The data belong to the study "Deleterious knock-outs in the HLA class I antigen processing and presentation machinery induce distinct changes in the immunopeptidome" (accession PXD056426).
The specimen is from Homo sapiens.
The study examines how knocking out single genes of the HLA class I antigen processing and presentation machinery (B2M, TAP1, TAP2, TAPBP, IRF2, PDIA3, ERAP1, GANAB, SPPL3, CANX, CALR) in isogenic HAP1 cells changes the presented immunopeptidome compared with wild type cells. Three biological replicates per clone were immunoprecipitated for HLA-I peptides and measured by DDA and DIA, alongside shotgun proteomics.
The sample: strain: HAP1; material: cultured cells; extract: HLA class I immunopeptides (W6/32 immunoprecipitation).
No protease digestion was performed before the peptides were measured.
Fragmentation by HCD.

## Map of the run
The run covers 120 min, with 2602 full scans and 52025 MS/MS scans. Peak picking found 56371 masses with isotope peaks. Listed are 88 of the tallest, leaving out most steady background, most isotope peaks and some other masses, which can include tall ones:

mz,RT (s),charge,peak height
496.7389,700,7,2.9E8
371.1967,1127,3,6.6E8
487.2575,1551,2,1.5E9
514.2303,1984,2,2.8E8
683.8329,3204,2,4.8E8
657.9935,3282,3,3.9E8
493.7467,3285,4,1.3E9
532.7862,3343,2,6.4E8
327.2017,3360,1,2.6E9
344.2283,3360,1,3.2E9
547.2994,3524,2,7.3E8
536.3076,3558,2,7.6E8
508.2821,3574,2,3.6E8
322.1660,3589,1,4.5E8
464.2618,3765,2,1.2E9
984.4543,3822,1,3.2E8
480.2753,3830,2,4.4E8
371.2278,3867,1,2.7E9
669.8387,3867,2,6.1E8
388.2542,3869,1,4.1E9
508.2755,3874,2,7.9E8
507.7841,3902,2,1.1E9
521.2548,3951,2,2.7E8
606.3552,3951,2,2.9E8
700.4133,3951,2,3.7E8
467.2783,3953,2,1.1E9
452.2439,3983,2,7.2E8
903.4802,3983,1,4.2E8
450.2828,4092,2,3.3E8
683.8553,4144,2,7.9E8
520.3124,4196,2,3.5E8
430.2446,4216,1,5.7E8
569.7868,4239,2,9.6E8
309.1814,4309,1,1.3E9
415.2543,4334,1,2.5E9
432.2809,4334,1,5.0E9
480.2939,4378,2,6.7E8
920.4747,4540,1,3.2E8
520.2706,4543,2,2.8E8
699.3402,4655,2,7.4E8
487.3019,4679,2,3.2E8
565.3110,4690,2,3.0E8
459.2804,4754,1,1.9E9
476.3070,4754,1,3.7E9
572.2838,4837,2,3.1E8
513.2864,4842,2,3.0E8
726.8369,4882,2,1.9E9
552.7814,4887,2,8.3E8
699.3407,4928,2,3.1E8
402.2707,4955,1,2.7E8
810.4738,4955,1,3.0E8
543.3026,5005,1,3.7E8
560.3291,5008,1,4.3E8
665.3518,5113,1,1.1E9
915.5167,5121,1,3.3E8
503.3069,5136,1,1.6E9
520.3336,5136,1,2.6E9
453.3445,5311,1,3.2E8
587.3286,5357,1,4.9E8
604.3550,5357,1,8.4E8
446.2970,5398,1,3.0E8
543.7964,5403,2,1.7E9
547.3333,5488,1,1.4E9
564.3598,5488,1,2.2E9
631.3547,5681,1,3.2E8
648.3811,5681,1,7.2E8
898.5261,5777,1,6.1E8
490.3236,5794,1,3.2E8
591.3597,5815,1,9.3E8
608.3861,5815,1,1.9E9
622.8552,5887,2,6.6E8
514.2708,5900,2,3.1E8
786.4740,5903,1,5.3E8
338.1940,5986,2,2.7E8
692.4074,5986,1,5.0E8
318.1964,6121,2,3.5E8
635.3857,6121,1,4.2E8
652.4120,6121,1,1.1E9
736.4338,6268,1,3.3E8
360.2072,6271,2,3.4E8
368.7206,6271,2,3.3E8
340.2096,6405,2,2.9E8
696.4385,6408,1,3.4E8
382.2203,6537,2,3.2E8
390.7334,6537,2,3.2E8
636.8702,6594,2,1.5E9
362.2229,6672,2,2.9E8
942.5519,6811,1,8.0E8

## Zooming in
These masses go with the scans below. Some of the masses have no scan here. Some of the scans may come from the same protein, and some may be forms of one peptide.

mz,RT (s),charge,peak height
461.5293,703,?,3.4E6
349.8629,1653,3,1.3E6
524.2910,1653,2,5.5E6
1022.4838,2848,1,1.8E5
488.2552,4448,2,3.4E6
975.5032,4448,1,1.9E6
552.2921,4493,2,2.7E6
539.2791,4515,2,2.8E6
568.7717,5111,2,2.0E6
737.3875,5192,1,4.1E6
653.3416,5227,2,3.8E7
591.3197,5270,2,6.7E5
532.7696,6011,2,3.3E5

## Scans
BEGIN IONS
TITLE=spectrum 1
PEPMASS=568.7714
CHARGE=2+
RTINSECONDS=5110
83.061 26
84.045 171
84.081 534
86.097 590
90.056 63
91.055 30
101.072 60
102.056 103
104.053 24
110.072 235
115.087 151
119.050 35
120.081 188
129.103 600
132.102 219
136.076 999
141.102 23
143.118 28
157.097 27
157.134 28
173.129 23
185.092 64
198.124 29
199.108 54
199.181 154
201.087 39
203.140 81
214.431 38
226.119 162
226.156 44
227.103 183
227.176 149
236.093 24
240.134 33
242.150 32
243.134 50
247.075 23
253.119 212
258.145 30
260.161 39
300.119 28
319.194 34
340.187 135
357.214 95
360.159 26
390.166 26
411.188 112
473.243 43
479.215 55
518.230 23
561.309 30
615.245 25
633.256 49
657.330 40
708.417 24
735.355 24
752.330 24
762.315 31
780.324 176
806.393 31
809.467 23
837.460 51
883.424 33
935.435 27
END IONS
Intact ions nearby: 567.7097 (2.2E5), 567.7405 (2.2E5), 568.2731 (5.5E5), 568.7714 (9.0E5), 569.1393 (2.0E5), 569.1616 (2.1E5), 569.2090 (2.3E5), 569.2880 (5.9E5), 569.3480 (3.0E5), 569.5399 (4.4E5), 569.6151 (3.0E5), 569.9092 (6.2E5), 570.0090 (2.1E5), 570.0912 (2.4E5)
Annotated peaks:
- 86.097: imm. L/I
- 84.081: imm. K-NH3
- 132.102: y1
- 120.081: imm. F
- 780.324: b6
- 84.045: imm. E-H2O
- 340.187: y3-NH3
- 102.056: imm. E
- 357.214: y3
- 101.072: imm. Q
- 243.134: y2-NH3
- 633.256: b5
- 260.161: y2
- 240.134: b2-H2O
- 242.150: y2-H2O
- 762.315: b6-H2O
- 258.145: b2
- 360.159: internal-DFP
- 615.245: b5-H2O
- 752.330: a6
- 104.053: imm. M
- 518.230: b4
Sequences that fit:
1. KEEMDFPQL: 99%
From: Eukaryotic translation initiation factor 3 subunit D (EIF3D, O15371)

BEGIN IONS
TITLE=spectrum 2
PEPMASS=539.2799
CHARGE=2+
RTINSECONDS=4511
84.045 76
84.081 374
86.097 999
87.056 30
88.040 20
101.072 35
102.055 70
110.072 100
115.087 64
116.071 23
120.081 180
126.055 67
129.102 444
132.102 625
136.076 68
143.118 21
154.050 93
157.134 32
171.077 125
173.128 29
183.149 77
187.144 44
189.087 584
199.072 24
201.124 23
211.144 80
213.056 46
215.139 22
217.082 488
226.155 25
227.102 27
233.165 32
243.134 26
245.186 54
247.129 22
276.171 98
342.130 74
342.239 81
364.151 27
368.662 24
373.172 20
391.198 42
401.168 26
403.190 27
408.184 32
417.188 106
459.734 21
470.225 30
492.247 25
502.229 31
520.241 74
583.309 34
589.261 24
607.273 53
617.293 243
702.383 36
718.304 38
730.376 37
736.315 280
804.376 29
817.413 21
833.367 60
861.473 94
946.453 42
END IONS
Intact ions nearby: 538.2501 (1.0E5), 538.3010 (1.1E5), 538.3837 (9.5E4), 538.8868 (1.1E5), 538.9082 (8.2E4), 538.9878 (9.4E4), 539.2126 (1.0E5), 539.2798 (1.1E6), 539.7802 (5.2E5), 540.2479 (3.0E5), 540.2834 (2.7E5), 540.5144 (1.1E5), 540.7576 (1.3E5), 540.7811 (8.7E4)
Annotated peaks:
- 86.097: imm. L/I
- 132.102: y1
- 189.087: a2
- 217.082: b2
- 84.081: imm. K-NH3
- 736.315: b6
- 120.081: imm. F
- 417.188: b7^2+
- 276.171: internal-FK
- 861.473: y7
- 342.239: y3
- 211.144: internal-PL
- 183.149: internal-PL-CO
- 84.045: imm. E-H2O
- 520.241: internal-EFKD
- 342.130: internal-DEP
- 102.055: imm. E
- 833.367: b7
- 245.186: y2
- 607.273: b5
- 391.198: internal-FKD
- 946.453: b8
- 718.304: b6-H2O
- 408.184: b7-H2O^2+
- 470.225: internal-KDEP
- 227.102: internal-EP
- 364.151: b3
- 492.247: b4
- 589.261: b5-H2O
- 199.072: b2-H2O
- 368.662: b6^2+
- 373.172: internal-KDE
- 88.040: imm. D
Sequences that fit:
1. SEFKDEPLL: 99%
From: Phosphatidylinositol 3,4,5-trisphosphate-dependent Rac exchanger 2 protein (PREX2, Q70Z35)

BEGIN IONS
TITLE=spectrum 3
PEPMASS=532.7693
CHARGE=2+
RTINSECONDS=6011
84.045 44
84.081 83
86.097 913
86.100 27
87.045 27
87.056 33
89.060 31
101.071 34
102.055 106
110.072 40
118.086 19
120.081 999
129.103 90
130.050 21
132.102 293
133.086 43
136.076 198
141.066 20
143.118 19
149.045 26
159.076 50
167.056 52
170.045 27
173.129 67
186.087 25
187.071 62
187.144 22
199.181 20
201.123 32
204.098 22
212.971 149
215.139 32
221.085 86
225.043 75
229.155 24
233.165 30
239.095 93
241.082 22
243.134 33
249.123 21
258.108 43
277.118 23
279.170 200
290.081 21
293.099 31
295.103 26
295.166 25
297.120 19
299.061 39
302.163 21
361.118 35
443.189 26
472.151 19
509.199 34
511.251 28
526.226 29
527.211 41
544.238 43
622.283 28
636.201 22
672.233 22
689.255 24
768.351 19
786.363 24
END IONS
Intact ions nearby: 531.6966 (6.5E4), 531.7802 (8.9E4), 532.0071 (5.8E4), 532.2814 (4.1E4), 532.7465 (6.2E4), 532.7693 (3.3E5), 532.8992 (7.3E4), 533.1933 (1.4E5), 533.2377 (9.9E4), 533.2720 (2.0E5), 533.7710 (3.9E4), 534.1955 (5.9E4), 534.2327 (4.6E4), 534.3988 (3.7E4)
Annotated peaks:
- 120.081: imm. F
- 86.097: imm. L/I
- 132.102: y1
- 279.170: y2
- 102.055: imm. E
- 187.071: internal-EG
- 159.076: internal-EG-CO
- 84.045: imm. E-H2O
- 544.238: b5
- 258.108: b2
- 527.211: b5-NH3
- 101.071: a1
- 243.134: internal-LE
- 215.139: internal-TL
- 526.226: b5-H2O
- 443.189: b4
- 186.087: internal-GQ
- 786.363: b7
- 277.118: internal-EF
- 187.144: internal-TL-CO
- 241.082: b2-NH3
- 249.123: internal-EF-CO
- 297.120: b3-H2O
- 768.351: b7-H2O
Sequences that fit:
1. QEGQTLEFL: 99%
From: Laminin subunit beta-2 (LAMB2, P55268)

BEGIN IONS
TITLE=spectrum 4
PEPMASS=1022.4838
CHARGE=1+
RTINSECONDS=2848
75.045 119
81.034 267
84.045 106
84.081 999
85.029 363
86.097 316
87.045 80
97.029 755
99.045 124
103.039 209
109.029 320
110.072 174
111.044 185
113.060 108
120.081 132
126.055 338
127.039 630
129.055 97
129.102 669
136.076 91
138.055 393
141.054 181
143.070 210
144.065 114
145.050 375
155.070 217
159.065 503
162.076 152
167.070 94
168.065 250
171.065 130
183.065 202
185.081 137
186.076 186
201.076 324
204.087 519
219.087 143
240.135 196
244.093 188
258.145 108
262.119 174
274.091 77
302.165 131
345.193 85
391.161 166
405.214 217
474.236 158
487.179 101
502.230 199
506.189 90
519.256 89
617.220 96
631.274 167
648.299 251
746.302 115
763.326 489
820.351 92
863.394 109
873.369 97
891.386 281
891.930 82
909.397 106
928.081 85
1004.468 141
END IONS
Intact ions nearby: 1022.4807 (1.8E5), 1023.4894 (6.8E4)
Annotated peaks:
- 84.081: imm. K-NH3
- 763.326: b6
- 86.097: imm. L/I
- 891.386: b8
- 648.299: b5
- 405.214: b3
- 502.230: b4-NH3
- 631.274: b5-NH3
- 1004.468: precursor-H2O
- 120.081: imm. F
- 746.302: b6-NH3
- 863.394: a8
- 258.145: b2
- 84.045: imm. E-H2O
- 873.369: b8-H2O
- 820.351: b7
- 519.256: b4
Sequences that fit:
1. KEFNEDGAL: 99%
From: Heterogeneous nuclear ribonucleoprotein Q (SYNCRIP, O60506)

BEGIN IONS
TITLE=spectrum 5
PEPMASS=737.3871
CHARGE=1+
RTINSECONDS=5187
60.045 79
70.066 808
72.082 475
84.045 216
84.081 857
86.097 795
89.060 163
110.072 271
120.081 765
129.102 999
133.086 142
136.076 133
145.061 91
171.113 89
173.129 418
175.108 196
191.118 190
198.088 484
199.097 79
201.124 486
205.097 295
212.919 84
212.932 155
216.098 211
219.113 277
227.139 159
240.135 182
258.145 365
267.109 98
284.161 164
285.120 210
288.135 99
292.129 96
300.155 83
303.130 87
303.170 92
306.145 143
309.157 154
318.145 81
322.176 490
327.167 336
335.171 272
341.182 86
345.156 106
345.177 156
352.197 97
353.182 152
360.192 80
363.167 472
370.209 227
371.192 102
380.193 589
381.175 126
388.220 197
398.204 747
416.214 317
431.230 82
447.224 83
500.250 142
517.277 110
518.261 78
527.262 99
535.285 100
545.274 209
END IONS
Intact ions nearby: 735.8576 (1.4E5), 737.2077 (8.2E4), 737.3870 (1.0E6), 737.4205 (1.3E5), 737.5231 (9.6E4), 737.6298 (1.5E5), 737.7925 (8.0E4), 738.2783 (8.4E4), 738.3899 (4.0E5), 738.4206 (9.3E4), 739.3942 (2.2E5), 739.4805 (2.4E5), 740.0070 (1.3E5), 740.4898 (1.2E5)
Annotated peaks:
- 86.097: imm. L/I
- 120.081: imm. F
- 398.204: b5-H2O
- 322.176: y3
- 201.124: b2
- 198.088: internal-GSA-H2O
- 72.082: imm. V
- 363.167: internal-GSAF
- 173.129: a2
- 258.145: b3
- 327.167: b4-H2O
- 416.214: b5
- 216.098: internal-GSA
- 545.274: b6-H2O
- 388.220: a5
- 175.108: y2
- 345.177: b4
- 306.145: internal-SAF
- 288.135: internal-SAF-H2O
- 60.045: a1
Sequences that fit:
1. SLGSAFGV: 99%
From: Phosphatidylinositol 3,4,5-trisphosphate-dependent Rac exchanger 2 protein (PREX2, Q70Z35)

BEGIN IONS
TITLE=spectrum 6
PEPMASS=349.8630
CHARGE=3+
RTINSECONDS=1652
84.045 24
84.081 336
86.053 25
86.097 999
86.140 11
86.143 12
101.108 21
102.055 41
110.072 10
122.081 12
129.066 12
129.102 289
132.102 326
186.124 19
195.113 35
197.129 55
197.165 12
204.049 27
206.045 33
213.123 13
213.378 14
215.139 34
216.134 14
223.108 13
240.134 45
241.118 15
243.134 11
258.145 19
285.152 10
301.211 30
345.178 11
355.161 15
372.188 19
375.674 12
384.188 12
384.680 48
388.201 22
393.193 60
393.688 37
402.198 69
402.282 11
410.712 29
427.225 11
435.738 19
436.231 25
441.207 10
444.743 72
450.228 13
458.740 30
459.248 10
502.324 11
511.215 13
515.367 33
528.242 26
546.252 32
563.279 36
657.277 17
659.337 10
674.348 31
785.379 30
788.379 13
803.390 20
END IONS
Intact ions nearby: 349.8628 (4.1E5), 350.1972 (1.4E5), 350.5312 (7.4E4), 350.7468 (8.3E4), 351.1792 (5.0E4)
Annotated peaks:
- 86.097: imm. L/I
- 84.081: imm. K-NH3
- 132.102: y1
- 402.198: b7^2+
- 393.193: b7-H2O^2+
- 240.134: b2-H2O
- 102.055: imm. E
- 393.688: b7-NH3^2+
- 215.139: internal-EI-CO
- 546.252: b5
- 674.348: b6
- 785.379: b7-H2O
- 458.740: b8^2+
- 528.242: b5-H2O
- 84.045: imm. E-H2O
- 101.108: a1
- 803.390: b7
- 372.188: b3
- 258.145: b2
- 241.118: b2-NH3
- 355.161: b3-NH3
- 216.134: internal-SK
- 450.228: b8-NH3^2+
- 502.324: y4
- 345.178: internal-SKE
- 243.134: internal-EI
- 441.207: b4-H2O
Sequences that fit:
1. KENSSKEIL: 99%
From: Kinesin-like protein KIF15 (KIF15, Q9NS87)

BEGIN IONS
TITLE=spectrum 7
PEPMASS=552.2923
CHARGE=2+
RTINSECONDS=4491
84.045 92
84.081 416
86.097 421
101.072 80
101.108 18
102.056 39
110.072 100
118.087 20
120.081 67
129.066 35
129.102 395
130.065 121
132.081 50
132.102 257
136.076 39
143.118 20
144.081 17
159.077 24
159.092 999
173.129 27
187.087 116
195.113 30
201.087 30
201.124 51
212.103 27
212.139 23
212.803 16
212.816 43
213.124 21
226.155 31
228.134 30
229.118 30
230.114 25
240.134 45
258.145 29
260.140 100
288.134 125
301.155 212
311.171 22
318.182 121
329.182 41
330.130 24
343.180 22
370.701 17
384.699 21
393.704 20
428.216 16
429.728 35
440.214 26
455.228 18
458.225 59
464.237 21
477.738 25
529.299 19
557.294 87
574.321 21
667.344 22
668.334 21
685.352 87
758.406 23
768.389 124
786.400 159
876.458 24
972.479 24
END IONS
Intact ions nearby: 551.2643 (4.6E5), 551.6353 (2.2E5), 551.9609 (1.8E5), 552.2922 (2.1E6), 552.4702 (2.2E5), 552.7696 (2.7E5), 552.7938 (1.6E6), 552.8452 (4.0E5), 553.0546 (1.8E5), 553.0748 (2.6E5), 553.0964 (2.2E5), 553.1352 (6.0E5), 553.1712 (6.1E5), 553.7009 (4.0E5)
Annotated peaks:
- 159.092: imm. W
- 86.097: imm. L/I
- 84.081: imm. K-NH3
- 132.102: y1
- 786.400: b7
- 288.134: internal-TW
- 768.389: b7-H2O
- 318.182: y2
- 260.140: internal-TW-CO
- 84.045: imm. E-H2O
- 685.352: b6
- 557.294: b5
- 101.072: imm. Q
- 458.225: b4
- 201.124: internal-EV-CO
- 240.134: b2-H2O
- 329.182: b3
- 102.056: imm. E
- 201.087: internal-EA
- 228.134: internal-VQ
- 229.118: internal-EV
- 258.145: b2
- 212.103: internal-QT-H2O
- 440.214: b4-H2O
- 477.738: b8-H2O^2+
- 230.114: internal-QT
- 972.479: b8
- 330.130: internal-EAE
- 758.406: a7
- 311.171: b3-H2O
- 667.344: b6-H2O
- 343.180: b6^2+
- 384.699: b7-H2O^2+
- 393.704: b7^2+
- 529.299: a5
- 101.108: a1
- 428.216: internal-AEVQ
Sequences that fit:
1. KEAEVQTWL: 99%
From: NAD(+) hydrolase SARM1 (SARM1, Q6SZW1)

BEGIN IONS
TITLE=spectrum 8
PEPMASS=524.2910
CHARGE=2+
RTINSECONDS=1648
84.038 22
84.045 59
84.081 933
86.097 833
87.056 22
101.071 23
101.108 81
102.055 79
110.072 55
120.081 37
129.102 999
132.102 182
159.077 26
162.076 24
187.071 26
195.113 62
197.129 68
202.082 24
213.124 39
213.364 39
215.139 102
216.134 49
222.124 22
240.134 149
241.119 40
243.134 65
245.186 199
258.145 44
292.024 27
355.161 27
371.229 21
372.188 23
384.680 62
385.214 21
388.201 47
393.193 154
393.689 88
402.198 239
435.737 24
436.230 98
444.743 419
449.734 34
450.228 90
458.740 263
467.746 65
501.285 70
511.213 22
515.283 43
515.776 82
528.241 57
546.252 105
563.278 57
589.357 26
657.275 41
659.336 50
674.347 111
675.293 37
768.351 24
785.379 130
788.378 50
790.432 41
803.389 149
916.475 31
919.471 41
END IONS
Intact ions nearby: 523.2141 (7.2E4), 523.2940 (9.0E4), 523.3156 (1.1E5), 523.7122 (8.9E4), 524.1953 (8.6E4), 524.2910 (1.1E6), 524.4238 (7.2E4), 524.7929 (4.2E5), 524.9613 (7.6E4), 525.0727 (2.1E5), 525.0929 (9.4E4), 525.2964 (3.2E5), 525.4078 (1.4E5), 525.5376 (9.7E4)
Same neutral mass as scan 6, at another charge and at about the same time. The peaks in common include scan 6's b2, b3, b5, b6, b7, b7^2+, b8^2+ and y1.
Annotated peaks:
- 84.081: imm. K-NH3
- 86.097: imm. L/I
- 458.740: b8^2+
- 402.198: b7^2+
- 245.186: y2
- 132.102: y1
- 393.193: b7-H2O^2+
- 803.389: b7
- 240.134: b2-H2O
- 785.379: b7-H2O
- 674.347: b6
- 546.252: b5
- 215.139: internal-EI-CO
- 450.228: b8-NH3^2+
- 393.689: b7-NH3^2+
- 515.776: precursor-NH3^2+
- 101.108: a1
- 102.055: imm. E
- 243.134: internal-EI
- 84.045: imm. E-H2O
- 528.241: b5-H2O
- 216.134: internal-SK
- 258.145: b2
- 515.283: precursor-H2O^2+
- 790.432: y7
- 919.471: y8
- 241.119: b2-NH3
- 449.734: b8-H2O^2+
- 916.475: b8
- 355.161: b3-NH3
- 589.357: y5
- 202.082: internal-NS
- 372.188: b3
- 87.056: imm. N
- 371.229: internal-KEI
Sequences that fit:
1. KENSSKEIL: 99%
From: Kinesin-like protein KIF15 (KIF15, Q9NS87)

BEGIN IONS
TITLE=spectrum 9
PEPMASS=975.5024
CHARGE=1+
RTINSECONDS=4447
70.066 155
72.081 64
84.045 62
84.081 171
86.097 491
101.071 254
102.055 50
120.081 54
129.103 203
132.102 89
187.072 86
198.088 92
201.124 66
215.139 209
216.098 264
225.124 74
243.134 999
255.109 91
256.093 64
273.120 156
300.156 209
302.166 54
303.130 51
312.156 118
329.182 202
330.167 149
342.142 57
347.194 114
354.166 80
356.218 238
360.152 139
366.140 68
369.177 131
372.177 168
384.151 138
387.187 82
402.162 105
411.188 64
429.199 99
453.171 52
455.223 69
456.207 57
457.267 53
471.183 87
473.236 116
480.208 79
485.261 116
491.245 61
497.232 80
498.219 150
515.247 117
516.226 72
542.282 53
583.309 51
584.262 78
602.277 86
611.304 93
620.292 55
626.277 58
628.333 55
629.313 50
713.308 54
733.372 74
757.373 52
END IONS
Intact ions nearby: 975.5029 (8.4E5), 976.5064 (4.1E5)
Annotated peaks:
- 243.134: b2
- 86.097: imm. L/I
- 101.071: imm. Q
- 356.218: b3
- 300.156: internal-LEG
- 215.139: a2
- 329.182: y3-H2O
- 372.177: internal-ELE
- 273.120: internal-GSQ
- 360.152: internal-GSQS
- 473.236: y5-H2O
- 485.261: b4
- 347.194: y3
- 402.162: internal-EGSQ
- 429.199: internal-ELEG
- 611.304: b6-H2O
- 255.109: internal-GSQ-H2O
- 132.102: y1
- 602.277: y6-H2O
- 387.187: internal-LEGS
- 354.166: internal-ELE-H2O
- 733.372: y7
- 201.124: y2-H2O
- 84.045: imm. E-H2O
- 491.245: y5
- 620.292: y6
- 457.267: a4
- 542.282: b5
- 757.373: b7
- 303.130: internal-SQS
- 629.313: b6
- 102.055: imm. E
Sequences that fit:
1. IELEGSQSL: 99%
From: Active breakpoint cluster region-related protein (ABR, Q12979)

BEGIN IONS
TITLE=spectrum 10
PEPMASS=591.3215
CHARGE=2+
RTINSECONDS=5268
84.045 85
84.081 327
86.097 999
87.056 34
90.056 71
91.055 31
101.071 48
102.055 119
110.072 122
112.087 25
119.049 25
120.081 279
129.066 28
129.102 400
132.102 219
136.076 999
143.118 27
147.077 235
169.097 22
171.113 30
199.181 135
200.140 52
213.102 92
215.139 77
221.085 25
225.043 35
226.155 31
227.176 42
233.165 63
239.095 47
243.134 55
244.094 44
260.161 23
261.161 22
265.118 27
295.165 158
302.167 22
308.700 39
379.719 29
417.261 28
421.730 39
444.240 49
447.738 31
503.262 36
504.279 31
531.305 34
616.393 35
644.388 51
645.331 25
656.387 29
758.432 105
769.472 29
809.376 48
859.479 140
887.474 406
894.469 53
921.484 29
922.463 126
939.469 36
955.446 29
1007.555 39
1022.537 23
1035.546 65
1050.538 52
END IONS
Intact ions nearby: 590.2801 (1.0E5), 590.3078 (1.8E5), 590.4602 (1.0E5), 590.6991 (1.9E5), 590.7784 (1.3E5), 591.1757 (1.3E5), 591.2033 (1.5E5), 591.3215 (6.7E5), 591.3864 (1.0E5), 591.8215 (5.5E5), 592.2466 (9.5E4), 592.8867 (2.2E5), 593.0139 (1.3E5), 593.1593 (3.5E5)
Annotated peaks:
- 136.076: imm. Y
- 86.097: imm. L/I
- 887.474: b7
- 120.081: imm. F
- 132.102: y1
- 295.165: y2
- 859.479: a7
- 102.055: imm. E
- 758.432: b6
- 84.045: imm. E-H2O
- 233.165: a2
- 1050.538: b8
- 644.388: b5
- 444.240: b7^2+
- 244.094: internal-NE
- 616.393: a5
- 531.305: b4
- 87.056: imm. N
- 921.484: y7
- 379.719: b6^2+
- 417.261: b3
- 112.087: imm. R-NH3
- 1022.537: a8
- 261.161: b2
Sequences that fit:
1. FLRNINEYL: 95%
From: FAD-dependent oxidoreductase domain-containing protein 1 (FOXRED1, Q96CU9)

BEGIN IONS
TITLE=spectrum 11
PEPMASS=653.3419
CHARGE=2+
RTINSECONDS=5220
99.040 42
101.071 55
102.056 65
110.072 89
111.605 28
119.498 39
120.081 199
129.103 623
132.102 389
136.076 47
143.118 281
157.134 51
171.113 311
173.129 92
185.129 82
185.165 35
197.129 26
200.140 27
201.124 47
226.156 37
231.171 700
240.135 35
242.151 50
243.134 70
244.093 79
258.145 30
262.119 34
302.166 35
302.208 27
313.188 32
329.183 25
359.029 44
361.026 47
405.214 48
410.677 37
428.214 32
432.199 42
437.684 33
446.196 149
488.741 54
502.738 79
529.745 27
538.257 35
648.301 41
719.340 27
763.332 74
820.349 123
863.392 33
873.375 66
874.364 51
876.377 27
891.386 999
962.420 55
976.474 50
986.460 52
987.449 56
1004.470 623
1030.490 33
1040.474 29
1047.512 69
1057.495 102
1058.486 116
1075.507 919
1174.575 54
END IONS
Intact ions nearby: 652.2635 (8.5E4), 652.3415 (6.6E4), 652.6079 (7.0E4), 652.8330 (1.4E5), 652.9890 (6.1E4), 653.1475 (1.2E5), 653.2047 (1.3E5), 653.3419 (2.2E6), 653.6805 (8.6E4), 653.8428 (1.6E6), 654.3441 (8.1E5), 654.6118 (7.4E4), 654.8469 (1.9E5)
Compared with scan 4, the neutral mass is about 283.19 Da heavier. Shared peaks include scan 4's b2, b3, b5, b6, b7 and b8.
Annotated peaks:
- 891.386: b8
- 1075.507: b10
- 231.171: y2
- 1004.470: b9
- 132.102: y1
- 171.113: internal-AV
- 143.118: internal-AV-CO
- 120.081: imm. F
- 446.196: b8^2+
- 820.349: b7
- 1058.486: b10-NH3
- 1057.495: b10-H2O
- 185.129: internal-AL
- 244.093: internal-NE
- 502.738: b9^2+
- 763.332: b6
- 1047.512: a10
- 873.375: b8-H2O
- 102.056: imm. E
- 987.449: b9-NH3
- 1174.575: b11
- 986.460: b9-H2O
- 157.134: internal-AL-CO
- 874.364: b8-NH3
- 242.151: internal-GAL
- 976.474: a9
- 405.214: b3
- 648.301: b5
- 410.677: b7^2+
- 538.257: b10^2+
- 240.135: b2-H2O
- 262.119: internal-FN
- 863.392: a8
- 437.684: b8-NH3^2+
- 313.188: internal-GALA
- 258.145: b2
- 302.208: y3
- 529.745: b10-NH3^2+
Sequences that fit:
1. KEFNEDGALAVL: 99%
From: Heterogeneous nuclear ribonucleoprotein Q (SYNCRIP, O60506)

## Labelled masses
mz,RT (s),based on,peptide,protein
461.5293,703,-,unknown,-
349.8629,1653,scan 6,KENSSKEIL,KIF15
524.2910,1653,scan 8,KENSSKEIL,KIF15
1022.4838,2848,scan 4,KEFNEDGAL,SYNCRIP
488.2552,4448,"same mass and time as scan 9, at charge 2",IELEGSQSL,ABR
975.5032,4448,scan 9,IELEGSQSL,ABR
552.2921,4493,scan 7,KEAEVQTWL,SARM1
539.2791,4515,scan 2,SEFKDEPLL,PREX2
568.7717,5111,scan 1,KEEMDFPQL,EIF3D
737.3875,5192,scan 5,SLGSAFGV,PREX2
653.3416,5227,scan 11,KEFNEDGALAVL,SYNCRIP
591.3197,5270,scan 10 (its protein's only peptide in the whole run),FLRNINEYL,FOXRED1 (rests on one peptide)
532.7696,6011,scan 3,QEGQTLEFL,LAMB2

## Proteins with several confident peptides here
- Scans 2 and 5: 2 peptides of Phosphatidylinositol 3,4,5-trisphosphate-dependent Rac exchanger 2 protein (PREX2, Q70Z35). These scans cover residues 552-560 and 953-960 of its 1606 residues.
- Scans 4 and 11: 2 peptides of Heterogeneous nuclear ribonucleoprotein Q (SYNCRIP, O60506). These scans cover residues 66-77 of its 623 residues.